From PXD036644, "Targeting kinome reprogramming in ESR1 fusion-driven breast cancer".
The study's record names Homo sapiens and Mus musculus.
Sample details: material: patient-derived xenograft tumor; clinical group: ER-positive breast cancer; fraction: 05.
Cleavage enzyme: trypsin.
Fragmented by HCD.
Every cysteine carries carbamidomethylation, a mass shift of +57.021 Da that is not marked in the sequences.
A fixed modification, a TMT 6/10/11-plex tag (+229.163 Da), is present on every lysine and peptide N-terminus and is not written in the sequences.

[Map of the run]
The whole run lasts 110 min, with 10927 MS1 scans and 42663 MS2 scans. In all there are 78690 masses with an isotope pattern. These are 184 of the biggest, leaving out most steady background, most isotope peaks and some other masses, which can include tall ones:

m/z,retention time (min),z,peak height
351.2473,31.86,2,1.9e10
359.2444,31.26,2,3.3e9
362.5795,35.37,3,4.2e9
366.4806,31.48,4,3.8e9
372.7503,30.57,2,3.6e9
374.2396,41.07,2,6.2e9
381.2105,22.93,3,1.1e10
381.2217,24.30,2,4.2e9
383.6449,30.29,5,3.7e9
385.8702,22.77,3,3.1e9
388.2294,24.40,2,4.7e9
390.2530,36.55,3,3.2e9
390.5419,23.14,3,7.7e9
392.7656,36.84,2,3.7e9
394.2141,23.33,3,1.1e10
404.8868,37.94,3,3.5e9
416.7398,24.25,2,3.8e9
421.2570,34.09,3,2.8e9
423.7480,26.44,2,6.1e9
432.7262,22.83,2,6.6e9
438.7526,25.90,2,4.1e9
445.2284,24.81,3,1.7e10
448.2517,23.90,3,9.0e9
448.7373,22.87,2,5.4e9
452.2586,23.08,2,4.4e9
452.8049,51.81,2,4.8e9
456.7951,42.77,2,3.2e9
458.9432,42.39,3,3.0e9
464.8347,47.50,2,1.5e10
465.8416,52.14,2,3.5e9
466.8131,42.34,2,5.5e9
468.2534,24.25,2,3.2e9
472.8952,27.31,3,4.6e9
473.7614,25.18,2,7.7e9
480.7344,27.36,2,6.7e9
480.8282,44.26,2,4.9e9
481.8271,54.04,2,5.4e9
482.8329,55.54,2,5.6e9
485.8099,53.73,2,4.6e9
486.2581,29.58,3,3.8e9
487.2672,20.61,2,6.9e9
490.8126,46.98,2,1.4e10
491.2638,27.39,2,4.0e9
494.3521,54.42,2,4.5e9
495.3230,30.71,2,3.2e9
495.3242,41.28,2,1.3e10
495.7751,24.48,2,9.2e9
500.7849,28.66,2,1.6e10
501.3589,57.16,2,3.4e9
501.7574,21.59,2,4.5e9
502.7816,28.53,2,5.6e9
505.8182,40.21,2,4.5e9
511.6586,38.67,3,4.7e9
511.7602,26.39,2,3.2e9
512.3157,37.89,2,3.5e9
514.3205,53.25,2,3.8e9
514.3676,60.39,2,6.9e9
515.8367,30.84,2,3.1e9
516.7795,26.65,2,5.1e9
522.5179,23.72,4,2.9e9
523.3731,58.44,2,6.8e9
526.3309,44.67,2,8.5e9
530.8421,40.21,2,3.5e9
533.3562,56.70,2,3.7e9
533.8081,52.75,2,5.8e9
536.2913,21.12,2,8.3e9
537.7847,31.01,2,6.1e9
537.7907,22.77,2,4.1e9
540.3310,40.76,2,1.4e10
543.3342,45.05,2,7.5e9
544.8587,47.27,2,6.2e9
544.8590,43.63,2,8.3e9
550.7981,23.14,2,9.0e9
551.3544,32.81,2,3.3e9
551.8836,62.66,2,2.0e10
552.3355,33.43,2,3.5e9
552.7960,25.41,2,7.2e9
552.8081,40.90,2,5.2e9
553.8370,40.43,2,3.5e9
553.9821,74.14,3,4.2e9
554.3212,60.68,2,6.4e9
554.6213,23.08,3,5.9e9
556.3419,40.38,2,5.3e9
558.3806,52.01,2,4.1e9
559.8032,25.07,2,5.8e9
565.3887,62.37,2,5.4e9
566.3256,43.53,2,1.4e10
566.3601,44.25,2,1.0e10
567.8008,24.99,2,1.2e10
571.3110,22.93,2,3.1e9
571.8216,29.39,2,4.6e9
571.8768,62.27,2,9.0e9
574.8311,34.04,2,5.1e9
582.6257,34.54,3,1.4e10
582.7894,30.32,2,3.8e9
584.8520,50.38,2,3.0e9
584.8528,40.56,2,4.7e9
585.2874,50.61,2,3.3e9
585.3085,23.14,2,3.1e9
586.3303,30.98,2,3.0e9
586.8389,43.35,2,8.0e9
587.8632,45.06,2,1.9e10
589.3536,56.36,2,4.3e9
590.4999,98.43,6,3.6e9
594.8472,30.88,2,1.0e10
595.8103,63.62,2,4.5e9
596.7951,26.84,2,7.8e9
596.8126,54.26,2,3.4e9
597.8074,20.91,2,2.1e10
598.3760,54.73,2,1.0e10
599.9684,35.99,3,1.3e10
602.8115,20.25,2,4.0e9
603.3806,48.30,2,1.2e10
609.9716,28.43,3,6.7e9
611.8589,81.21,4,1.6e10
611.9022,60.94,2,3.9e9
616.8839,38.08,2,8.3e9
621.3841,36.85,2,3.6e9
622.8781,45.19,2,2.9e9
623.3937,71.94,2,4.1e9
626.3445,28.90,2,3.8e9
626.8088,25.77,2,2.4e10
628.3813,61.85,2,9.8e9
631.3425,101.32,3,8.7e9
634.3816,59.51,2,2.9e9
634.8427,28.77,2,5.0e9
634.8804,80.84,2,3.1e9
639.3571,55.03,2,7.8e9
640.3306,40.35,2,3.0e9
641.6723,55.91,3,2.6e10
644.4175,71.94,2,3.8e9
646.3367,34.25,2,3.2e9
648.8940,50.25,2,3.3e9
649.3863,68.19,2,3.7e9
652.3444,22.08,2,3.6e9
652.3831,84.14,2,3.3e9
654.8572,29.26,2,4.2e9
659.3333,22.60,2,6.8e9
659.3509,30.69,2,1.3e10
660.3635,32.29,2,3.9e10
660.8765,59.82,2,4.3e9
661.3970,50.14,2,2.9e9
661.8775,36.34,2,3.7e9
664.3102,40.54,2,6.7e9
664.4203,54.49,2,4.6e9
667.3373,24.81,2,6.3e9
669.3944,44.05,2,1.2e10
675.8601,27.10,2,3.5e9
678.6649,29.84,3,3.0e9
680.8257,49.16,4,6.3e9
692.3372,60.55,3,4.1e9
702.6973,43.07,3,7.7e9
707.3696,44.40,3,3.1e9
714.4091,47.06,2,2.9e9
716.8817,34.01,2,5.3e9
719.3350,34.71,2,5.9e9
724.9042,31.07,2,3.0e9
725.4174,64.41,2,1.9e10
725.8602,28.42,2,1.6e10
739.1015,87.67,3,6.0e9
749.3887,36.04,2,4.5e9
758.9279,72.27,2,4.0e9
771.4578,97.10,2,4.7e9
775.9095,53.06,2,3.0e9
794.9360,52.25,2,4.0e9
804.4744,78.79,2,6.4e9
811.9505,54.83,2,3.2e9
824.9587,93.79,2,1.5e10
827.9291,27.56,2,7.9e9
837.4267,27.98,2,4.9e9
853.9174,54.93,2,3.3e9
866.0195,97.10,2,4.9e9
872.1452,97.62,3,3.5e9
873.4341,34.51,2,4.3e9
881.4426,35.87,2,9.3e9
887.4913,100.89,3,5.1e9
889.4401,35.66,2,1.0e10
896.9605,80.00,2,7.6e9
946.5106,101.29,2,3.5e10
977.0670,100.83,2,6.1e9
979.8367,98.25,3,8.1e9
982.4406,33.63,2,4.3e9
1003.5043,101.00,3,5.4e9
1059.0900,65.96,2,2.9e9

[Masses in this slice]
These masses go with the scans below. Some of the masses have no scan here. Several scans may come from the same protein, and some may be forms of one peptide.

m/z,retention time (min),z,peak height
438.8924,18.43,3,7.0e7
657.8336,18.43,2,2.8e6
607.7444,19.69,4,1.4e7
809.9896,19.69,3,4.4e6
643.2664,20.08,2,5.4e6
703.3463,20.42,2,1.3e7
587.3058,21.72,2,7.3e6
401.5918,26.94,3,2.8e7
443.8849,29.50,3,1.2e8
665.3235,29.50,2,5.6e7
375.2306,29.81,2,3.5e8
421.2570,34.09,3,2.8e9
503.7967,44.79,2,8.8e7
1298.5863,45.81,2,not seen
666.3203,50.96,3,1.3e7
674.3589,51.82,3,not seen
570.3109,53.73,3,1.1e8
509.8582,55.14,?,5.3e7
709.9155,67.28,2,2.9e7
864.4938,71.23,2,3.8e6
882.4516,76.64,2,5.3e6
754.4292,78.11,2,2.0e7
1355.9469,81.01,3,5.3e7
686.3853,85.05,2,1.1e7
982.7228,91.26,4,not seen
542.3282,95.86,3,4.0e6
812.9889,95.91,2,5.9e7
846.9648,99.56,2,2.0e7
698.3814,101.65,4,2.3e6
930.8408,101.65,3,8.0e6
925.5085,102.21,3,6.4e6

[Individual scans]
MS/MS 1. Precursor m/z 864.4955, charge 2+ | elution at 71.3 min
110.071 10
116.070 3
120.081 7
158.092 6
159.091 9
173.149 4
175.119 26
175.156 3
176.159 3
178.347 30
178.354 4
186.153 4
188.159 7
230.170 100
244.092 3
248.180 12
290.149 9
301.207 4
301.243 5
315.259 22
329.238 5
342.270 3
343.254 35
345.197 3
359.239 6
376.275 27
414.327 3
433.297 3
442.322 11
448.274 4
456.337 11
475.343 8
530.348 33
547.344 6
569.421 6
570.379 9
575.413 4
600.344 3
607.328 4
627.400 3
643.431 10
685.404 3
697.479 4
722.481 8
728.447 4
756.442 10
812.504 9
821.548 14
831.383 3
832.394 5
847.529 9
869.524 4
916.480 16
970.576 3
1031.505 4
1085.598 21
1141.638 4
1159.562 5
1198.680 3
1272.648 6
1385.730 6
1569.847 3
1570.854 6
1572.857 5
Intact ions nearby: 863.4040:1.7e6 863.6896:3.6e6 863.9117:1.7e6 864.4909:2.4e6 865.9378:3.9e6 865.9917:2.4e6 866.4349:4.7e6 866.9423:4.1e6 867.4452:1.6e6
What it could be: {"LLLQDSQNVEALR": 0.99}
Protein: Tetratricopeptide repeat protein 21B (TTC21B, Q7Z4L5)
Ions assigned:
- 158.092: y1-NH3
- 175.119: y1
- 230.170: whole tag
- 315.259: a1
- 343.254: b1
- 359.239: y3
- 456.337: b2
- 569.421: b3
- 697.479: b4
- 812.504: b5
- 916.480: y8
- 1031.505: y9
- 1141.638: b8
- 1159.562: y10
- 1272.648: y11
- 1385.730: y12

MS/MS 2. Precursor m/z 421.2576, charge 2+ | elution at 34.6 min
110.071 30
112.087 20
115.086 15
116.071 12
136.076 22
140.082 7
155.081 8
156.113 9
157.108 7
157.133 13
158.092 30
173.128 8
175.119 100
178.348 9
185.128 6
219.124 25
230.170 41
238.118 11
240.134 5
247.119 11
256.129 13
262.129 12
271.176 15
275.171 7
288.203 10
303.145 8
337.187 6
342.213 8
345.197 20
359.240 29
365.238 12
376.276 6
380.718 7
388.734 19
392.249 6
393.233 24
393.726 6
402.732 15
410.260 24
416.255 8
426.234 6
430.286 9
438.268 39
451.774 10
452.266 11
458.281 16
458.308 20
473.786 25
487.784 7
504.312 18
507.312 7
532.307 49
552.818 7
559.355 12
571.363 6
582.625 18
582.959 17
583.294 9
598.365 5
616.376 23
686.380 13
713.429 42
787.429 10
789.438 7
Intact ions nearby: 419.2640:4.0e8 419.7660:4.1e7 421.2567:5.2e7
What it could be: no peptide assigned
Some peaks fit a peptide that may have been co-isolated: YRPGTVALR [z=3] - y1 175.119, y2 288.203, y3 359.240, y4 458.308, y5 559.355, y6 616.376, y7 713.429

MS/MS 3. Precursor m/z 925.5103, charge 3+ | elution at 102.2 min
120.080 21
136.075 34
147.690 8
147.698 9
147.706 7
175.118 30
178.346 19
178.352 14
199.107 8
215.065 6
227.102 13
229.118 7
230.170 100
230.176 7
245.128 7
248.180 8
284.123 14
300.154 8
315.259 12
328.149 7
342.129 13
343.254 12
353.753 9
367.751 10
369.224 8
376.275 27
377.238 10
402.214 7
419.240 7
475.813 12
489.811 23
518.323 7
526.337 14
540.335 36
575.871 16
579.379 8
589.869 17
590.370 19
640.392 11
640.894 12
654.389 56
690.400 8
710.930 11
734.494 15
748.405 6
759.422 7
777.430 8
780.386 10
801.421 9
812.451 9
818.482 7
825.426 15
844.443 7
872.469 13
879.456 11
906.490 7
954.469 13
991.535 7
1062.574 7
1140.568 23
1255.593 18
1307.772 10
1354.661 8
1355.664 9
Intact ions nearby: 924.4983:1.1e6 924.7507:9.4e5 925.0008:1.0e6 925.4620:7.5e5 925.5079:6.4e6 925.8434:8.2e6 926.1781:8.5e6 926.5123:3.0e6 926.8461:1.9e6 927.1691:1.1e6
What it could be: {"FKPFTVEIVDSVEAYATMLR": 0.99}
Protein: Phosphoglucomutase-1 (PGM1, P36871)
Ions assigned:
- 120.080: F immonium
- 136.075: Y immonium
- 175.118: y1
- 230.170: whole tag
- 300.154: internal VEA
- 367.751: b2^2
- 377.238: b1
- 402.214: y3-NH3
- 419.240: y3
- 489.811: b4^2
- 540.335: b5^2
- 589.869: b6^2
- 590.370: b6^2+i
- 654.389: b7^2
- 710.930: b8^2
- 734.494: b2
- 825.426: y7
- 954.469: y8
- 1140.568: y10
- 1255.593: y11
- 1307.772: b7
- 1354.661: y12
- 1355.664: y12+i

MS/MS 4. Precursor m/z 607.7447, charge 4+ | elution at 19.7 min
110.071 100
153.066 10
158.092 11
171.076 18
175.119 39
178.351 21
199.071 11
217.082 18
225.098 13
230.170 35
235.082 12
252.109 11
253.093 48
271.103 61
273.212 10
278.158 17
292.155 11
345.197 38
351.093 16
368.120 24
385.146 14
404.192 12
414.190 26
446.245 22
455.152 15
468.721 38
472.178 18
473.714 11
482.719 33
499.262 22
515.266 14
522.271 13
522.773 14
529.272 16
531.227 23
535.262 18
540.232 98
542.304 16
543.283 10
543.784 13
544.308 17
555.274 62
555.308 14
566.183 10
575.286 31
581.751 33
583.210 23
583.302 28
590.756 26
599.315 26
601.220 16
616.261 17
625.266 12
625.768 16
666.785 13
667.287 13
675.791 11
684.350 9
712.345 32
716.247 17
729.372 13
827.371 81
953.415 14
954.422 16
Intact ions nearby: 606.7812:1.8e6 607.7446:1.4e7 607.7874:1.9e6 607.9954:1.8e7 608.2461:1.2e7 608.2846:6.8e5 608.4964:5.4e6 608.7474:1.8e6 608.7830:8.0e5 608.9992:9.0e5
What it could be: {"DTHEDHDTSTENTDESNHD": 0.99}
Protein: Ran-specific GTPase-activating protein (RANBP1, P43487)
Ions assigned:
- 110.071: H immonium
- 199.071: internal DT-H2O
- 217.082: internal DT
- 230.170: whole tag
- 252.109: internal NH
- 253.093: y2-H2O
- 271.103: y2
- 292.155: b3^2
- 345.197: b1
- 368.120: y3-NH3
- 385.146: y3
- 414.190: b5^2
- 446.245: b2
- 455.152: y4-NH3
- 472.178: y4
- 473.714: b6-H2O^2
- 482.719: b6^2
- 531.227: b7-H2O^2
- 540.232: b7^2
- 555.308: a3
- 581.751: b8-H2O^2
- 583.210: y5-H2O
- 583.302: b3
- 590.756: b8^2
- 601.220: y5
- 625.266: b9-H2O^2
- 625.768: b9-H2O^2+i
- 675.791: b10-H2O^2
- 684.350: a4
- 712.345: b4
- 716.247: y6
- 827.371: b5

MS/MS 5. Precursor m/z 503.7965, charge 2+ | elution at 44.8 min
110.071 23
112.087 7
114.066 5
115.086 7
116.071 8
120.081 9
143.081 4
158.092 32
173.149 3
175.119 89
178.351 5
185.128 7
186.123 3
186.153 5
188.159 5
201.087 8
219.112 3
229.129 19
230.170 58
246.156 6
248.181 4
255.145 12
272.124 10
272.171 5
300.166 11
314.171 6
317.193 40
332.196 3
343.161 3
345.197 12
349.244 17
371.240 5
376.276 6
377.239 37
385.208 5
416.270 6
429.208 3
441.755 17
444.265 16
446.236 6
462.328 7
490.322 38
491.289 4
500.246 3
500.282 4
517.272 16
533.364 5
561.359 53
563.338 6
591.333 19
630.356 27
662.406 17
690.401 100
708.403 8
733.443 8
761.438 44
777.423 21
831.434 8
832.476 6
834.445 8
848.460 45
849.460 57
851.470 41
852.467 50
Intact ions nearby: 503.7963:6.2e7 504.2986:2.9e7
What it could be: {"FLAEAAR": 0.99}
Protein: E3 ubiquitin-protein ligase HECTD3 (HECTD3, Q5T447)
Ions assigned:
- 112.087: R-NH3 immonium
- 115.086: internal AA-CO
- 120.081: F immonium
- 143.081: internal AA
- 158.092: y1-NH3
- 175.119: y1
- 185.128: internal LA
- 201.087: internal AE
- 229.129: y2-NH3
- 230.170: whole tag
- 246.156: y2
- 272.124: internal AEA
- 300.166: y3-NH3
- 314.171: internal LAE
- 317.193: y3
- 343.161: internal AEAA
- 349.244: a1
- 377.239: b1
- 385.208: internal LAEA
- 429.208: y4-NH3
- 446.236: y4
- 462.328: a2
- 490.322: b2
- 500.246: y5-NH3
- 517.272: y5
- 533.364: a3
- 561.359: b3
- 630.356: y6
- 662.406: a4
- 690.401: b4
- 733.443: a5
- 761.438: b5
- 832.476: b6

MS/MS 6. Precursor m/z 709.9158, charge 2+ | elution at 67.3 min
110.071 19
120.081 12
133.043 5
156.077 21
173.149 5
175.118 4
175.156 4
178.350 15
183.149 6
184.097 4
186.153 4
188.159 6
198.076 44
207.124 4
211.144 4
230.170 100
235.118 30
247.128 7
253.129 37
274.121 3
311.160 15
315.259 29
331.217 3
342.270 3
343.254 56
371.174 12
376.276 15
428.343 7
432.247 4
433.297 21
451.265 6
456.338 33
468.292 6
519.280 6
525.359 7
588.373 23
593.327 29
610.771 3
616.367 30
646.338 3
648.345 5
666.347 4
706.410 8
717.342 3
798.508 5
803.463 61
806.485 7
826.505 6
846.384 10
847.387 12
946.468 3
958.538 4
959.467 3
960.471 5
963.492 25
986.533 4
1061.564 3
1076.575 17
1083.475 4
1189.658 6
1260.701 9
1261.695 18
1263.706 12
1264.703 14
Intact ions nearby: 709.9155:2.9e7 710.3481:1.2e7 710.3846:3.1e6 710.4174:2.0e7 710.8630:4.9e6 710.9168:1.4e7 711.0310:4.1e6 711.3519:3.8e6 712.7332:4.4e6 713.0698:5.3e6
What it could be: {"LLCPLCGK": 0.90}
Ions assigned:
- 133.043: C(cam) immonium
- 183.149: internal PL-CO
- 211.144: internal PL
- 230.170: whole tag
- 274.121: internal LC
- 315.259: a1
- 343.254: b1
- 371.174: internal LCP
- 376.276: y1
- 428.343: a2
- 433.297: y2
- 456.338: b2
- 588.373: a3
- 593.327: y3
- 616.367: b3
- 706.410: y4
- 798.508: a5
- 803.463: y5
- 826.505: b5
- 946.468: y6-NH3
- 958.538: a6
- 963.492: y6
- 986.533: b6
- 1076.575: y7

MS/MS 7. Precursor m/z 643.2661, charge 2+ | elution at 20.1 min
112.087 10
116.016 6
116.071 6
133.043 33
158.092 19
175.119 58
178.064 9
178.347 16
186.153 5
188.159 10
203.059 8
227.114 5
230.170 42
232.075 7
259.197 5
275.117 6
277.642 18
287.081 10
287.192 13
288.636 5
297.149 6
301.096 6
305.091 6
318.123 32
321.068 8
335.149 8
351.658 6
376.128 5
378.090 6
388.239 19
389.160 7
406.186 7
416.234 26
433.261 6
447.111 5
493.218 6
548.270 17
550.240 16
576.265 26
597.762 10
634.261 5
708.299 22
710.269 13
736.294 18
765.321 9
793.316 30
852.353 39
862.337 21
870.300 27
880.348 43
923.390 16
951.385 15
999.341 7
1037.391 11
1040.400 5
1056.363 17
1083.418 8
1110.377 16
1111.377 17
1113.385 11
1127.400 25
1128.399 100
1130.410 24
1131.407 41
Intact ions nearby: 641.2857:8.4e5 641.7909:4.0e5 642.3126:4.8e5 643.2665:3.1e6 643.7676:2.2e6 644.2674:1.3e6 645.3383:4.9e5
What it could be: {"GECCGSACR": 0.99}
Protein: Uncharacterized protein C1orf53 (C1orf53, Q5VUE5)
Ions assigned:
- 112.087: R-NH3 immonium
- 133.043: C(cam) immonium
- 158.092: y1-NH3
- 175.119: y1
- 230.170: whole tag
- 232.075: internal AC
- 259.197: a1
- 287.081: internal CGS-H2O
- 287.192: b1
- 305.091: internal CGS
- 318.123: y2-NH3
- 321.068: internal CC
- 335.149: y2
- 376.128: internal CGSA
- 378.090: internal CCG
- 388.239: a2
- 389.160: y3-NH3
- 406.186: y3
- 416.234: b2
- 493.218: y4
- 548.270: a3
- 550.240: y5
- 576.265: b3
- 634.261: parent-H2O^2
- 708.299: a4
- 710.269: y6
- 736.294: b4
- 765.321: a5
- 793.316: b5
- 852.353: a6
- 862.337: b6-H2O
- 870.300: y7
- 880.348: b6
- 923.390: a7
- 951.385: b7
- 999.341: y8

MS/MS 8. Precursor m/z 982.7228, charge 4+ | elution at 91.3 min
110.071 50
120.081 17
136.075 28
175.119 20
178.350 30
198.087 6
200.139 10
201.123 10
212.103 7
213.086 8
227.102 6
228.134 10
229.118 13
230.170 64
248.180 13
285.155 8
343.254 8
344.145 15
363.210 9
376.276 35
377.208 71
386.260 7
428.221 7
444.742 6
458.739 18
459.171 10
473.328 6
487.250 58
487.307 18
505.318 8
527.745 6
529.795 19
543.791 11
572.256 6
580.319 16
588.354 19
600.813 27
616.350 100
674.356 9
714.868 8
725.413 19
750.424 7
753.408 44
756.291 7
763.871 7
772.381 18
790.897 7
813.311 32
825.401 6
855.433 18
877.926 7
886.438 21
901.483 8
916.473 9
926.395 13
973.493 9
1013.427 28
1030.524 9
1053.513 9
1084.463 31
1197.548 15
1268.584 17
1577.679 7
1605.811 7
What it could be: {"GVTEHYGINIDDIDLISANM(ox)ENALASIGGFCCGR": 0.90}
Protein: Serine palmitoyltransferase 1 (SPTLC1, O15269)
Ions assigned:
- 110.071: H immonium
- 120.081: F immonium
- 136.075: Y immonium
- 175.119: y1
- 200.139: internal IN-CO
- 201.123: internal VT
- 228.134: internal IN
- 229.118: internal ID
- 230.170: whole tag
- 285.155: internal GIN
- 344.145: internal IDD
- 377.208: b5^2
- 386.260: b2
- 458.739: b6^2
- 459.171: internal DDID
- 487.250: b7^2
- 487.307: b3
- 543.791: b8^2
- 588.354: a4
- 600.813: b9^2
- 616.350: b4
- 714.868: b11^2
- 725.413: a5
- 753.408: b5
- 756.291: y6
- 763.871: b12-NH3^2
- 772.381: b12^2
- 813.311: y7
- 877.926: b14-NH3^2
- 886.438: b14^2
- 916.473: b6
- 926.395: y8
- 973.493: b7
- 1013.427: y9
- 1084.463: y10
- 1197.548: y11
- 1268.584: y12

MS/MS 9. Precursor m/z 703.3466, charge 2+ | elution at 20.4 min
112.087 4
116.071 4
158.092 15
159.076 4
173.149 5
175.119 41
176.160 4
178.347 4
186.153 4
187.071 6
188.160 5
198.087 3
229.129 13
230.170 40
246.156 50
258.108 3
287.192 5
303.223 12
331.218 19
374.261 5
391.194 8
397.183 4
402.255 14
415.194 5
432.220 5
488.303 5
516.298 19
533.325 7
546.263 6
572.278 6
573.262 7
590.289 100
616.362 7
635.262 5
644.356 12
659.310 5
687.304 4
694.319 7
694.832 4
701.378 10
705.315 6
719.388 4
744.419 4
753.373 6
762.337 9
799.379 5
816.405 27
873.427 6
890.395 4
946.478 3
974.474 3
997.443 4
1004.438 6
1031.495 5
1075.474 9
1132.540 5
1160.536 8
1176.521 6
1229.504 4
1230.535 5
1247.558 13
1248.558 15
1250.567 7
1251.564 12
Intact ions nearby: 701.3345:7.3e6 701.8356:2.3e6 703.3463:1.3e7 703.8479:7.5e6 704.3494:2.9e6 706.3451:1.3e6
What it could be: {"TANQGN(deam)GTGEAR": 0.99}
Protein: E3 ubiquitin-protein ligase HECTD3 (HECTD3, Q5T447)
Ions assigned:
- 112.087: R-NH3 immonium
- 158.092: y1-NH3
- 159.076: internal GT
- 175.119: y1
- 187.071: internal GE
- 229.129: y2-NH3
- 230.170: whole tag
- 246.156: y2
- 258.108: internal GEA
- 303.223: a1
- 331.218: b1
- 374.261: a2
- 402.255: b2
- 415.194: y4-NH3
- 432.220: y4
- 488.303: a3
- 516.298: b3
- 572.278: y6-H2O
- 573.262: y6-NH3
- 590.289: y6
- 616.362: a4
- 644.356: b4
- 687.304: y7-H2O
- 694.832: parent-NH3^2
- 701.378: b5
- 705.315: y7
- 762.337: y8
- 799.379: b6-NH3
- 816.405: b6
- 873.427: b7
- 890.395: y9
- 946.478: a8
- 974.474: b8
- 1004.438: y10
- 1031.495: b9
- 1075.474: y11
- 1132.540: a10
- 1160.536: b10

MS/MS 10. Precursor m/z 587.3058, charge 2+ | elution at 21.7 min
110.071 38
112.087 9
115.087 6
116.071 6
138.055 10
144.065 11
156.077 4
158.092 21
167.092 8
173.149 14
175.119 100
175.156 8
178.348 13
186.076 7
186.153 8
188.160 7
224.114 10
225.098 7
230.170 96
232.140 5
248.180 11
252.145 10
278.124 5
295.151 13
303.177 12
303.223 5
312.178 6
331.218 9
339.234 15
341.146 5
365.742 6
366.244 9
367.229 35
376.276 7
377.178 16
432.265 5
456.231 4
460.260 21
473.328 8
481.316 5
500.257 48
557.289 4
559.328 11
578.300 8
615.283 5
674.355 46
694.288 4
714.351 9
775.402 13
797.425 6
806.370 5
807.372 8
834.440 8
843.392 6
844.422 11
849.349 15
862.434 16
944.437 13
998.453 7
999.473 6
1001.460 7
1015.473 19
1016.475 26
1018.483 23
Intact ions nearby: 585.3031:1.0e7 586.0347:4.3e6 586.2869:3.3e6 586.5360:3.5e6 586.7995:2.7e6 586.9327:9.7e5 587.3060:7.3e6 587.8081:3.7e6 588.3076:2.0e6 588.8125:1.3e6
What it could be: {"TEVDTSHR": 0.99}
Protein: Tetratricopeptide repeat protein 21B (TTC21B, Q7Z4L5)
Ions assigned:
- 110.071: H immonium
- 112.087: R-NH3 immonium
- 158.092: y1-NH3
- 175.119: y1
- 225.098: internal SH
- 230.170: whole tag
- 295.151: y2-NH3
- 303.223: a1
- 312.178: y2
- 331.218: b1
- 432.265: a2
- 460.260: b2
- 500.257: y4
- 559.328: b3
- 578.300: parent-H2O^2
- 615.283: y5
- 674.355: b4
- 714.351: y6
- 775.402: b5
- 834.440: a6
- 843.392: y7
- 844.422: b6-H2O
- 862.434: b6

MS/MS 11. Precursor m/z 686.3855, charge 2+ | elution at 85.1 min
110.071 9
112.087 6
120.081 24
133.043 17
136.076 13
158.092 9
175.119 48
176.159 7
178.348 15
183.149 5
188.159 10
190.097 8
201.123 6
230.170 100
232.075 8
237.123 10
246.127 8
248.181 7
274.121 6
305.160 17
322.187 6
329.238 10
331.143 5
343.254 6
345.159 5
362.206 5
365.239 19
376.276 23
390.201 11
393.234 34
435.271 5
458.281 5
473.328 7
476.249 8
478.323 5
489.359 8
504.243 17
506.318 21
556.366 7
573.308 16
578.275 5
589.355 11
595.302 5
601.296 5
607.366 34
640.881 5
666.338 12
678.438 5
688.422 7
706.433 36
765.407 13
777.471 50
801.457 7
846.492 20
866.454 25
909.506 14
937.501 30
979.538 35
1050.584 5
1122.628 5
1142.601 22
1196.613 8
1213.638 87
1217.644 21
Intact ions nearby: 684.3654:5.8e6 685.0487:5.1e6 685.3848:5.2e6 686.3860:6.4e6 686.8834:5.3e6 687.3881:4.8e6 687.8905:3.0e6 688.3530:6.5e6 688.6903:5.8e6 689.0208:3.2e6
What it could be: {"YLTVACIFR": 0.99}
Protein: Tubulin beta-1 chain (TUBB1, Q9H4B7)
Ions assigned:
- 112.087: R-NH3 immonium
- 120.081: F immonium
- 133.043: C(cam) immonium
- 136.076: Y immonium
- 158.092: y1-NH3
- 175.119: y1
- 201.123: internal TV
- 230.170: whole tag
- 232.075: internal AC
- 246.127: internal CI-CO
- 274.121: internal CI
- 305.160: y2-NH3
- 322.187: y2
- 331.143: internal VAC
- 345.159: internal ACI
- 365.239: a1
- 393.234: b1
- 435.271: y3
- 478.323: a2
- 506.318: b2
- 578.275: y4-NH3
- 589.355: b3-H2O
- 595.302: y4
- 607.366: b3
- 666.338: y5
- 678.438: a4
- 688.422: b4-H2O
- 706.433: b4
- 765.407: y6
- 777.471: b5
- 866.454: y7
- 909.506: a6
- 937.501: b6
- 979.538: y8
- 1050.584: b7

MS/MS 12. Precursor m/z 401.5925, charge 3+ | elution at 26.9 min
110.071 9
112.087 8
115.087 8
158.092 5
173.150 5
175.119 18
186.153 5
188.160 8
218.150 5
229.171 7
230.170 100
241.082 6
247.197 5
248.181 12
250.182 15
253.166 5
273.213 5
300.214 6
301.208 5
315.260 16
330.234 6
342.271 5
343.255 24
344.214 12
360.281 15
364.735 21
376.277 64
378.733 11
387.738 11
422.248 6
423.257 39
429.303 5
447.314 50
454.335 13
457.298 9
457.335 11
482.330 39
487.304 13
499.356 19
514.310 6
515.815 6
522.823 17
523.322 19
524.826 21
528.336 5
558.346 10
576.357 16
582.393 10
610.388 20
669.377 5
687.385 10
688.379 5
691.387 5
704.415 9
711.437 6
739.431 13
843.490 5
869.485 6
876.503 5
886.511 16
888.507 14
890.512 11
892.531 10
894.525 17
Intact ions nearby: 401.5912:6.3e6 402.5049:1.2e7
What it could be: {"LRAADAK": 0.50}
Protein: Oxysterol-binding protein-related protein 10 (OSBPL10, Q9BXB5), if the peptide is right
Ions assigned:
- 112.087: R-NH3 immonium
- 230.170: whole tag
- 250.182: b2^2
- 315.260: a1
- 343.255: b1
- 376.277: y1
- 378.733: b5^2
- 422.248: y6-NH3^2
- 429.303: y2-H2O
- 447.314: y2
- 482.330: b2-NH3
- 499.356: b2
- 687.385: y5-NH3
- 704.415: y5
- 739.431: b5-NH3
- 843.490: y6-NH3

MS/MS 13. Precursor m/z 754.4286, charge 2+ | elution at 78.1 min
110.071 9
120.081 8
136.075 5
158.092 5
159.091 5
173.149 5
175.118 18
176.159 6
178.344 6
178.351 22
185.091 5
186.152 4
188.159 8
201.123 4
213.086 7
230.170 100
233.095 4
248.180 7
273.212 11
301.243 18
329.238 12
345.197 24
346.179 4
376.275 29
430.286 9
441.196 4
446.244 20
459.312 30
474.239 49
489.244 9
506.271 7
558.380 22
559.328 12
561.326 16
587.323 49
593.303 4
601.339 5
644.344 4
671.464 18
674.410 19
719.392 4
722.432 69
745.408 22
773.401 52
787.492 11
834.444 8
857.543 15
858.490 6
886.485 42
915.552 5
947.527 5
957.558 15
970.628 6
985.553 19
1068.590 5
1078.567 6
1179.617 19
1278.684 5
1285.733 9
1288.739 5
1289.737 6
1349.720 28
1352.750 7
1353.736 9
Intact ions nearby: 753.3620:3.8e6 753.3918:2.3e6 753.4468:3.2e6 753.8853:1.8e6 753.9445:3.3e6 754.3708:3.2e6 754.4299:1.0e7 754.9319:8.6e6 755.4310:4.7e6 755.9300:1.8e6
What it could be: {"VTMILQSPSFR": 0.99}
Protein: Beta-adducin (ADD2, P35612)
Ions assigned:
- 120.081: F immonium
- 158.092: y1-NH3
- 175.118: y1
- 230.170: whole tag
- 301.243: a1
- 329.238: b1
- 346.179: internal TMI
- 430.286: b2
- 489.244: y4-NH3
- 506.271: y4
- 561.326: b3
- 593.303: y5
- 674.410: b4
- 787.492: b5
- 834.444: y7
- 915.552: b6
- 947.527: y8
- 985.553: b7-NH3
- 1078.567: y9
- 1179.617: y10

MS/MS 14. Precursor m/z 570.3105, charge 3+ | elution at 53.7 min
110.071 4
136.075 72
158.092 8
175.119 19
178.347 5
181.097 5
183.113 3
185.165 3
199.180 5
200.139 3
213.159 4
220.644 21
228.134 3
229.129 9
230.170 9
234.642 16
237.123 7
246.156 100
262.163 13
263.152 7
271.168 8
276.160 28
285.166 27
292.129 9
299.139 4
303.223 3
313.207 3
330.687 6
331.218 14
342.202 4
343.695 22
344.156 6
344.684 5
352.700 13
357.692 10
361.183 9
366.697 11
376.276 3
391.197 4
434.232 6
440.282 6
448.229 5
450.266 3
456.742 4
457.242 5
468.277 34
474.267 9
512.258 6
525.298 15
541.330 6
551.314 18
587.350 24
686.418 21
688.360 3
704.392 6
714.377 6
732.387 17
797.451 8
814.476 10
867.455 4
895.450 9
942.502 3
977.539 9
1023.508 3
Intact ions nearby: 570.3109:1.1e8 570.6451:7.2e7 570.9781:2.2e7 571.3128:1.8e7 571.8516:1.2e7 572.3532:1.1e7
What it could be: {"THTYYQVLIDAR": 0.99}
Protein: Polymerase delta-interacting protein 2 (POLDIP2, Q9Y2S7)
Ions assigned:
- 110.071: H immonium
- 136.075: Y immonium
- 158.092: y1-NH3
- 175.119: y1
- 181.097: y3^2
- 185.165: internal VL-CO
- 200.139: internal QV-CO
- 213.159: internal VL
- 228.134: internal QV
- 229.129: y2-NH3
- 230.170: whole tag
- 234.642: b2^2
- 246.156: y2
- 276.160: b3-H2O^2
- 285.166: b3^2
- 292.129: internal YQ
- 303.223: a1
- 331.218: b1
- 342.202: internal LID
- 344.156: y3-NH3
- 357.692: b4-H2O^2
- 361.183: y3
- 366.697: b4^2
- 391.197: internal YQV
- 440.282: a2
- 448.229: b5^2
- 450.266: b2-H2O
- 457.242: y4-NH3
- 468.277: b2
- 474.267: y4
- 512.258: b6^2
- 541.330: a3
- 551.314: b3-H2O
- 587.350: y5
- 686.418: y6
- 704.392: a4
- 714.377: b4-H2O
- 732.387: b4
- 797.451: y7-NH3
- 814.476: y7
- 867.455: a5
- 895.450: b5
- 977.539: y8
- 1023.508: b6

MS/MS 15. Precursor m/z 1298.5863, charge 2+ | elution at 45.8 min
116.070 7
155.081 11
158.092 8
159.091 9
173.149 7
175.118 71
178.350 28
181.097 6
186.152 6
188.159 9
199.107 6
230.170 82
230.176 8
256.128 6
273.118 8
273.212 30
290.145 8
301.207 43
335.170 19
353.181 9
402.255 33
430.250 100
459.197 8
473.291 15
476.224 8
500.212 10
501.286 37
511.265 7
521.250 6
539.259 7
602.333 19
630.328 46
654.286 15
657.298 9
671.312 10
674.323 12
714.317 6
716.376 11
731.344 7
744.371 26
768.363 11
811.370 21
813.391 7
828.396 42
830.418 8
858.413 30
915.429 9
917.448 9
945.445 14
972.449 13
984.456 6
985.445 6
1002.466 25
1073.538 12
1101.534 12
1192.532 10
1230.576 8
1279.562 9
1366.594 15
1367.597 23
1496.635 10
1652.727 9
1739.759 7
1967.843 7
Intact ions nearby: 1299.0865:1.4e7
What it could be: {"AEAENNSGVESSGYGSPGPTWDR": 0.99}
Protein: Isoform 2 of ATP-dependent RNA helicase A (Dhx9, O70133-2, Mus musculus) (or a close relative)
Ions assigned:
- 155.081: internal PG
- 158.092: y1-NH3
- 159.091: W immonium
- 175.118: y1
- 181.097: internal PT-H2O
- 199.107: internal PT
- 230.170: whole tag
- 256.128: internal GPT
- 273.118: y2-NH3
- 273.212: a1
- 290.145: y2
- 301.207: b1
- 353.181: internal PGPT
- 402.255: a2
- 430.250: b2
- 459.197: y3-NH3
- 473.291: a3
- 476.224: y3
- 500.212: internal PTWD
- 501.286: b3
- 539.259: internal PGPTW
- 602.333: a4
- 630.328: b4
- 654.286: internal PGPTWD
- 657.298: y5-NH3
- 674.323: y5
- 714.317: y6-NH3
- 716.376: a5
- 731.344: y6
- 744.371: b5
- 811.370: y7-NH3
- 828.396: y7
- 830.418: a6
- 858.413: b6
- 915.429: y8
- 917.448: a7
- 945.445: b7
- 972.449: y9
- 984.456: b8-H2O
- 985.445: b8-NH3
- 1002.466: b8
- 1073.538: a9
- 1101.534: b9
- 1192.532: y11
- 1230.576: b10
- 1279.562: y12
- 1366.594: y13
- 1367.597: y13+i

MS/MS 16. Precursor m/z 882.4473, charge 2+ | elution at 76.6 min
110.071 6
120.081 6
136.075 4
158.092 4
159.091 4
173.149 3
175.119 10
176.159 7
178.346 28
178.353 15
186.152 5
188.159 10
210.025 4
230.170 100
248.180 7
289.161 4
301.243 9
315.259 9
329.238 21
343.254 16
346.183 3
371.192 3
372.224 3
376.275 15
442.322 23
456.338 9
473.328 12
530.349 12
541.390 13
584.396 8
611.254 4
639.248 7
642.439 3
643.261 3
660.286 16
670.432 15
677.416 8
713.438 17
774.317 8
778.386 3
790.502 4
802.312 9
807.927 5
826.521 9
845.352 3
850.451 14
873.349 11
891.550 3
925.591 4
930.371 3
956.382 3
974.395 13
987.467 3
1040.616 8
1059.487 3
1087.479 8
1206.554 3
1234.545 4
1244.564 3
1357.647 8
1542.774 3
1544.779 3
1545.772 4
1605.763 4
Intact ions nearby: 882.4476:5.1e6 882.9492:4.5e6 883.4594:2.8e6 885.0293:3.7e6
What it could be: {"LLQEIVDQCM(ox)NR": 0.99}
Protein: Serine palmitoyltransferase 1 (SPTLC1, O15269)
Ions assigned:
- 158.092: y1-NH3
- 175.119: y1
- 230.170: whole tag
- 289.161: y2
- 315.259: a1
- 343.254: b1
- 456.338: b2
- 584.396: b3
- 660.286: y5-CH4SO
- 713.438: b4
- 826.521: b5
- 850.451: parent-CH4SO^2
- 925.591: b6
- 987.467: y8-CH4SO
- 1040.616: b7
- 1244.564: y10-CH4SO
- 1357.647: y11-CH4SO

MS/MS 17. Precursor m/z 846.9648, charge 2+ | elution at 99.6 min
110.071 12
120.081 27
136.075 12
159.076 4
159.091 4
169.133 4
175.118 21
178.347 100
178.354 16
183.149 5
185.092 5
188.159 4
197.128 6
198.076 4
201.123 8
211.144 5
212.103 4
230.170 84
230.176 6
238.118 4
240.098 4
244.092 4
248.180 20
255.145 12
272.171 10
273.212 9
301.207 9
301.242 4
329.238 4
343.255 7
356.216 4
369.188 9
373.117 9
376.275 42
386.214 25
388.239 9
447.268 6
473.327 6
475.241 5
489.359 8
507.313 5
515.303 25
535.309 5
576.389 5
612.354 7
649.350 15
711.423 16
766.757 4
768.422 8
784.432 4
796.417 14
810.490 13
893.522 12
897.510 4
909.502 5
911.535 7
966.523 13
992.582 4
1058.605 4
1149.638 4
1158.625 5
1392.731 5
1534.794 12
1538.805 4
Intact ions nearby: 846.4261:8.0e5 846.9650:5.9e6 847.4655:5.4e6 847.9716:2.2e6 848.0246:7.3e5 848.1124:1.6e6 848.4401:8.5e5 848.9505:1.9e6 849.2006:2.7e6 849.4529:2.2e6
What it could be: {"ASFNFLGLLDNPR": 0.99}
Protein: Serine palmitoyltransferase 1 (SPTLC1, O15269)
Ions assigned:
- 120.081: F immonium
- 175.118: y1
- 230.170: whole tag
- 255.145: y2-NH3
- 272.171: y2
- 273.212: a1
- 301.207: b1
- 369.188: y3-NH3
- 386.214: y3
- 388.239: b2
- 507.313: a3
- 535.309: b3
- 649.350: b4
- 768.422: a5
- 784.432: y7
- 796.417: b5
- 897.510: y8
- 909.502: b6
- 966.523: b7
- 1158.625: y10
- 1392.731: y12

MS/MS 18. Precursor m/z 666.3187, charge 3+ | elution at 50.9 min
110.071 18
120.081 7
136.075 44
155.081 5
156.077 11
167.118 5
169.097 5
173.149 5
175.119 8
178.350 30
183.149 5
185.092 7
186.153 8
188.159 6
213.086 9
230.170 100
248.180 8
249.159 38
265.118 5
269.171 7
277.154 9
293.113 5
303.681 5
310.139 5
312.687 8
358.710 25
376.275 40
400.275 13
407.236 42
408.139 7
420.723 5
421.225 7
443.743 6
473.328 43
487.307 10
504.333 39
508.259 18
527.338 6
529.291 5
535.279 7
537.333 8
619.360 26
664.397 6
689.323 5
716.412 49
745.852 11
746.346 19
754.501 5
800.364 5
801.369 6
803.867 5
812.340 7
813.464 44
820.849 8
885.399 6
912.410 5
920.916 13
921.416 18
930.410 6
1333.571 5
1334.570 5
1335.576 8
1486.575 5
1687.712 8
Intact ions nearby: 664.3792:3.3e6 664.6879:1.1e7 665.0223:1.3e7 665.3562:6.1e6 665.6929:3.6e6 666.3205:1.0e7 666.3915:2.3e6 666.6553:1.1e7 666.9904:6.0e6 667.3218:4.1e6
What it could be: no peptide assigned

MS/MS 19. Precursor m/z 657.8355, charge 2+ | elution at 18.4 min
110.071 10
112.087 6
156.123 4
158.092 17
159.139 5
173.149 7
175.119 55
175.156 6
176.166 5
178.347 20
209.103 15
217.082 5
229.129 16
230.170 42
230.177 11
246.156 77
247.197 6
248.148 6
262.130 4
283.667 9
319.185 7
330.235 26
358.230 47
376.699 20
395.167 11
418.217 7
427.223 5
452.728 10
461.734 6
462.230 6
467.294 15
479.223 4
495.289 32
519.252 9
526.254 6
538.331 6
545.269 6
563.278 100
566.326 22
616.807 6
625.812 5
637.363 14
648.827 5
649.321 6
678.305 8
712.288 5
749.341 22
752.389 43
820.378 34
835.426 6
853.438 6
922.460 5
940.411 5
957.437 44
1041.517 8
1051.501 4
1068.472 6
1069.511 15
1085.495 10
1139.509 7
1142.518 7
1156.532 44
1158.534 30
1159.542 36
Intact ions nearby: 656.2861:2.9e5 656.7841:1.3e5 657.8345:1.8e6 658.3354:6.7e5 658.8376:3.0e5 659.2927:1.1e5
What it could be: {"QHAADTSEAR": 0.99}
Protein: SPATS2-like protein (SPATS2L, Q9NUQ6)
Ions assigned:
- 110.071: H immonium
- 112.087: R-NH3 immonium
- 158.092: y1-NH3
- 175.119: y1
- 209.103: internal HA
- 217.082: internal DT
- 229.129: y2-NH3
- 230.170: whole tag
- 246.156: y2
- 330.235: a1
- 358.230: b1
- 376.699: b5^2
- 395.167: internal HAAD
- 418.217: b6-H2O^2
- 427.223: b6^2
- 461.734: b7-H2O^2
- 462.230: y4
- 467.294: a2
- 479.223: y9^2
- 495.289: b2
- 526.254: b8-H2O^2
- 538.331: a3
- 545.269: y5-H2O
- 563.278: y5
- 566.326: b3
- 637.363: b4
- 648.827: parent-H2O^2
- 649.321: parent-NH3^2
- 678.305: y6
- 749.341: y7
- 752.389: b5
- 820.378: y8
- 835.426: b6-H2O
- 853.438: b6
- 922.460: b7-H2O
- 940.411: y9-NH3
- 957.437: y9
- 1041.517: a8
- 1051.501: b8-H2O
- 1069.511: b8

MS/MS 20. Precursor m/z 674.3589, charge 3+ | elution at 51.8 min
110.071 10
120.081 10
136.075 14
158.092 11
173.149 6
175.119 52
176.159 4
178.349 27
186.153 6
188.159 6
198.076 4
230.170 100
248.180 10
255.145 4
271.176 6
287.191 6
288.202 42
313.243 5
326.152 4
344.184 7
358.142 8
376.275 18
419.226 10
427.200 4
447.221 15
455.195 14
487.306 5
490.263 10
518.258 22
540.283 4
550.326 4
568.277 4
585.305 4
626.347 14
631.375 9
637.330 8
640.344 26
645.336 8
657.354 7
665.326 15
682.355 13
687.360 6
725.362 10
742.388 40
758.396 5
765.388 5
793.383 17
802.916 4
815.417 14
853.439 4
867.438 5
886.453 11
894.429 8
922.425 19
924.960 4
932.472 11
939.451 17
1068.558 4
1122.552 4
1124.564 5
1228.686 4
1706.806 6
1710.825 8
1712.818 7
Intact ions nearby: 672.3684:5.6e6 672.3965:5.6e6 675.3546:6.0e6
What it could be: {"GCAFQEKPPMEIR": 0.99}
Protein: Vasculin-like protein 1 (GPBP1L1, Q9HC44)
Ions assigned:
- 120.081: F immonium
- 158.092: y1-NH3
- 175.119: y1
- 230.170: whole tag
- 271.176: y2-NH3
- 287.191: b1
- 288.202: y2
- 326.152: internal PPM
- 358.142: internal PME
- 419.226: a2
- 447.221: b2
- 455.195: internal PPME
- 487.306: internal EK
- 490.263: a3
- 518.258: b3
- 550.326: y7^2
- 568.277: internal PPMEI
- 637.330: a4
- 640.344: b7^2
- 645.336: y5
- 665.326: b4
- 725.362: y6-NH3
- 742.388: y6
- 765.388: a5
- 793.383: b5
- 802.916: b10^2
- 867.438: b11^2
- 894.429: a6
- 922.425: b6
- 1228.686: y8

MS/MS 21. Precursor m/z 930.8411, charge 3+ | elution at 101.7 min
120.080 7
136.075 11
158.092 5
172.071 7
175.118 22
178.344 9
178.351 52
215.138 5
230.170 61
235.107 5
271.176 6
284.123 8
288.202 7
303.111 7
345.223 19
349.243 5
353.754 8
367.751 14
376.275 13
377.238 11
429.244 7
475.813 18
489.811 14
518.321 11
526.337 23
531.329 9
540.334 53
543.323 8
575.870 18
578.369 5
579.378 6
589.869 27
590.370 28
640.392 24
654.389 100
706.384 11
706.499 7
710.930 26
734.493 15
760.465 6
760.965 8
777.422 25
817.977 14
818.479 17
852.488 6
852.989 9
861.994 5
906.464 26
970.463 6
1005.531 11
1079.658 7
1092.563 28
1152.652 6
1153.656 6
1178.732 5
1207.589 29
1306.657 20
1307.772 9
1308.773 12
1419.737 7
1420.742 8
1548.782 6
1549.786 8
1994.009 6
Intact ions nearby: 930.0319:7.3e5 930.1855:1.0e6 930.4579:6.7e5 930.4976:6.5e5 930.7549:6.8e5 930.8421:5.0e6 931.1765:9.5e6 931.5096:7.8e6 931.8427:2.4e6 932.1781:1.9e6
Relative to scan 3, this peptide measures about 15.99 Da heavier. The peaks in common include that scan's b2^2, b4^2, b5^2, b6^2, b7, b7^2, b8^2 and y1. Moved by the same mass: scan 3's y8 to 970.463.
What it could be: {"FKPFTVEIVDSVEAYATM(ox)LR": 0.99}
Protein: Phosphoglucomutase-1 (PGM1, P36871)
Ions assigned:
- 120.080: F immonium
- 136.075: Y immonium
- 158.092: y1-NH3
- 175.118: y1
- 230.170: whole tag
- 235.107: internal AY
- 271.176: y2-NH3
- 288.202: y2
- 349.243: a1
- 367.751: b2^2
- 377.238: b1
- 489.811: b4^2
- 531.329: b5-H2O^2
- 540.334: b5^2
- 543.323: y5-CH4SO
- 589.869: b6^2
- 590.370: b6^2+i
- 654.389: b7^2
- 706.384: y6-CH4SO
- 706.499: a2
- 710.930: b8^2
- 734.493: b2
- 760.465: b9^2
- 760.965: b9^2+i
- 777.422: y7-CH4SO
- 817.977: b10^2
- 818.479: b10^2+i
- 852.488: b11-H2O^2
- 852.989: b11-NH3^2
- 906.464: y8-CH4SO
- 970.463: y8
- 1005.531: y9-CH4SO
- 1079.658: b5
- 1092.563: y10-CH4SO
- 1178.732: b6
- 1207.589: y11-CH4SO
- 1306.657: y12-CH4SO
- 1307.772: b7
- 1308.773: b7+i
- 1419.737: y13-CH4SO
- 1420.742: y13-CH4SO+i
- 1548.782: y14-CH4SO
- 1549.786: y14-CH4SO+i

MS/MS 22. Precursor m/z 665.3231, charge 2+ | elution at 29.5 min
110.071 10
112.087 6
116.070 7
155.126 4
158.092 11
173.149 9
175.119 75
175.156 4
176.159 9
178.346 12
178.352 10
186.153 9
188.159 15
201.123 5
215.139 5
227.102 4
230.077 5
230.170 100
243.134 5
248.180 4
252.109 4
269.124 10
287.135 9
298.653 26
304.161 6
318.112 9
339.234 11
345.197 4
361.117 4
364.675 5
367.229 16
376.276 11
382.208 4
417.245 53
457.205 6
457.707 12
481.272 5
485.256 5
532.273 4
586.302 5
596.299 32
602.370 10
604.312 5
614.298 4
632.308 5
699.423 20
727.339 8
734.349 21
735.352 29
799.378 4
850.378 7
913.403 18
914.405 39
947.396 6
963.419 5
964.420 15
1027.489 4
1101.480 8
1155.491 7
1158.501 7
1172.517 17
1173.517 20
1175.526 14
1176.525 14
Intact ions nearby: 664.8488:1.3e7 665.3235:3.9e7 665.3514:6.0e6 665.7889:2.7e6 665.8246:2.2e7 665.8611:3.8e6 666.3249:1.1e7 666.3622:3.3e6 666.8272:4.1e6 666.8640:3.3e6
What it could be: {"HNDMADLER": 0.99}
Protein: Serine palmitoyltransferase 1 (SPTLC1, O15269)
Ions assigned:
- 110.071: H immonium
- 112.087: R-NH3 immonium
- 158.092: y1-NH3
- 175.119: y1
- 230.170: whole tag
- 287.135: y2-NH3
- 304.161: y2
- 318.112: internal DMA
- 339.234: a1
- 361.117: internal NDM
- 367.229: b1
- 417.245: y3
- 457.205: b6^2
- 481.272: b2
- 532.273: y4
- 596.299: b3
- 727.339: b4
- 734.349: y6
- 913.403: b6
- 963.419: y8

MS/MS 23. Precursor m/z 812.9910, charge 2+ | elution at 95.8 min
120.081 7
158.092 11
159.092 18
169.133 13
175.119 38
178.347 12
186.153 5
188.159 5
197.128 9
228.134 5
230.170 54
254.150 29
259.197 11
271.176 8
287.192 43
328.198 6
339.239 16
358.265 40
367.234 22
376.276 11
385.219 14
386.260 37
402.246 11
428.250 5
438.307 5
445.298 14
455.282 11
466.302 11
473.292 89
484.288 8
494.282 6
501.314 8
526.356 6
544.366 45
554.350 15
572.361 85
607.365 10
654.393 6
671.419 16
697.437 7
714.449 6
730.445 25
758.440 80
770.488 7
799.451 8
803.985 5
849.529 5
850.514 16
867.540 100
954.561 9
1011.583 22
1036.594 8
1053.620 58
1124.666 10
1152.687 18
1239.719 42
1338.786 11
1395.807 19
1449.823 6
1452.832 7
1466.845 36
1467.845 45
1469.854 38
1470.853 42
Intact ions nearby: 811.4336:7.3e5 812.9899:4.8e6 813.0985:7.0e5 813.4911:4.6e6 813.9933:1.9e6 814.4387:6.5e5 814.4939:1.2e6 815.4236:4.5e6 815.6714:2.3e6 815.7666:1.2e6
What it could be: {"GVSVWPVGLVGGLR": 0.99}
Protein: Galactosylgalactosylxylosylprotein 3-beta-glucuronosyltransferase 3 (B3GAT3, O94766)
Ions assigned:
- 158.092: y1-NH3
- 159.092: W immonium
- 169.133: internal PV-CO
- 175.119: y1
- 197.128: internal PV
- 228.134: internal GGL
- 230.170: whole tag
- 254.150: internal PVG
- 259.197: a1
- 271.176: y2-NH3
- 287.192: b1
- 328.198: y3-NH3
- 358.265: a2
- 367.234: internal PVGL
- 385.219: y4-NH3
- 386.260: b2
- 402.246: y4
- 445.298: a3
- 455.282: b3-H2O
- 466.302: internal PVGLV
- 473.292: b3
- 484.288: y5-NH3
- 501.314: y5
- 544.366: a4
- 554.350: b4-H2O
- 572.361: b4
- 654.393: y7-NH3
- 671.419: y7
- 730.445: a5
- 758.440: b5
- 770.488: y8
- 803.985: parent-H2O^2
- 850.514: y9-NH3
- 867.540: y9
- 954.561: b7
- 1011.583: b8
- 1036.594: y10-NH3
- 1053.620: y10
- 1124.666: b9
- 1152.687: y11
- 1239.719: y12
- 1338.786: y13

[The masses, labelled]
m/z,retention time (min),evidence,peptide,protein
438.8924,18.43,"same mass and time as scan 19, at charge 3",QHAADTSEAR,SPATS2L
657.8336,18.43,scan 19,QHAADTSEAR,SPATS2L
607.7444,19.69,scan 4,DTHEDHDTSTENTDESNHD,RANBP1
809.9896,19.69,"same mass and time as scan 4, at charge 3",DTHEDHDTSTENTDESNHD,RANBP1
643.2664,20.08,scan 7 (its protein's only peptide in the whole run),GECCGSACR,C1orf53 (rests on one peptide)
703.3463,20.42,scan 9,TANQGN(deam)GTGEAR,HECTD3
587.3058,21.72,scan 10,TEVDTSHR,TTC21B
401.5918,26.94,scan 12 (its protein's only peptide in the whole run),LRAADAK (uncertain),"OSBPL10, if the peptide is right (rests on one peptide)"
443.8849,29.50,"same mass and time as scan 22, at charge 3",HNDMADLER,SPTLC1
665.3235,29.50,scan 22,HNDMADLER,SPTLC1
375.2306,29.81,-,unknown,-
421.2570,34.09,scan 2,unknown,-
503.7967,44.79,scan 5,FLAEAAR,HECTD3
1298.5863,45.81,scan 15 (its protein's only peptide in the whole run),AEAENNSGVESSGYGSPGPTWDR,Dhx9 (or a close relative) (rests on one peptide)
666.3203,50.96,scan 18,unknown,-
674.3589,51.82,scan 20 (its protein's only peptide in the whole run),GCAFQEKPPMEIR,GPBP1L1 (rests on one peptide)
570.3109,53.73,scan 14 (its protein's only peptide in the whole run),THTYYQVLIDAR,POLDIP2 (rests on one peptide)
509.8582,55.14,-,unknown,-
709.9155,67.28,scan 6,LLCPLCGK,-
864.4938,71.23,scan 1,LLLQDSQNVEALR,TTC21B
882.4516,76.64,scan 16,LLQEIVDQCM(ox)NR,SPTLC1
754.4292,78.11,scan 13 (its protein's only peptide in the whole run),VTMILQSPSFR,ADD2 (rests on one peptide)
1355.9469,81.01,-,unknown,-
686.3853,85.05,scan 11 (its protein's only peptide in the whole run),YLTVACIFR,TUBB1 (rests on one peptide)
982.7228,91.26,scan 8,GVTEHYGINIDDIDLISANM(ox)ENALASIGGFCCGR,SPTLC1
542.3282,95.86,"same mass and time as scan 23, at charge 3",GVSVWPVGLVGGLR,B3GAT3
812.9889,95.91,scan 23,GVSVWPVGLVGGLR,B3GAT3
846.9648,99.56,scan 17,ASFNFLGLLDNPR,SPTLC1
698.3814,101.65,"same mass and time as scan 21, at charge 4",FKPFTVEIVDSVEAYATM(ox)LR,PGM1
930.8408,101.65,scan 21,FKPFTVEIVDSVEAYATM(ox)LR,PGM1
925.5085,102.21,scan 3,FKPFTVEIVDSVEAYATMLR,PGM1

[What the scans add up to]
- Scans 1 and 10: 2 peptides of Tetratricopeptide repeat protein 21B (TTC21B, Q7Z4L5). These scans cover residues 238-250 and 609-616 of its 1316 residues.
- Scans 5 and 9: 2 peptides of E3 ubiquitin-protein ligase HECTD3 (HECTD3, Q5T447). These scans cover residues 22-28 and 572-583 of its 861 residues.
- Scans 8, 16, 17 and 22: 4 peptides of Serine palmitoyltransferase 1 (SPTLC1, O15269). These scans cover residues 104-116, 211-219, 288-321 and 411-422 of its 473 residues.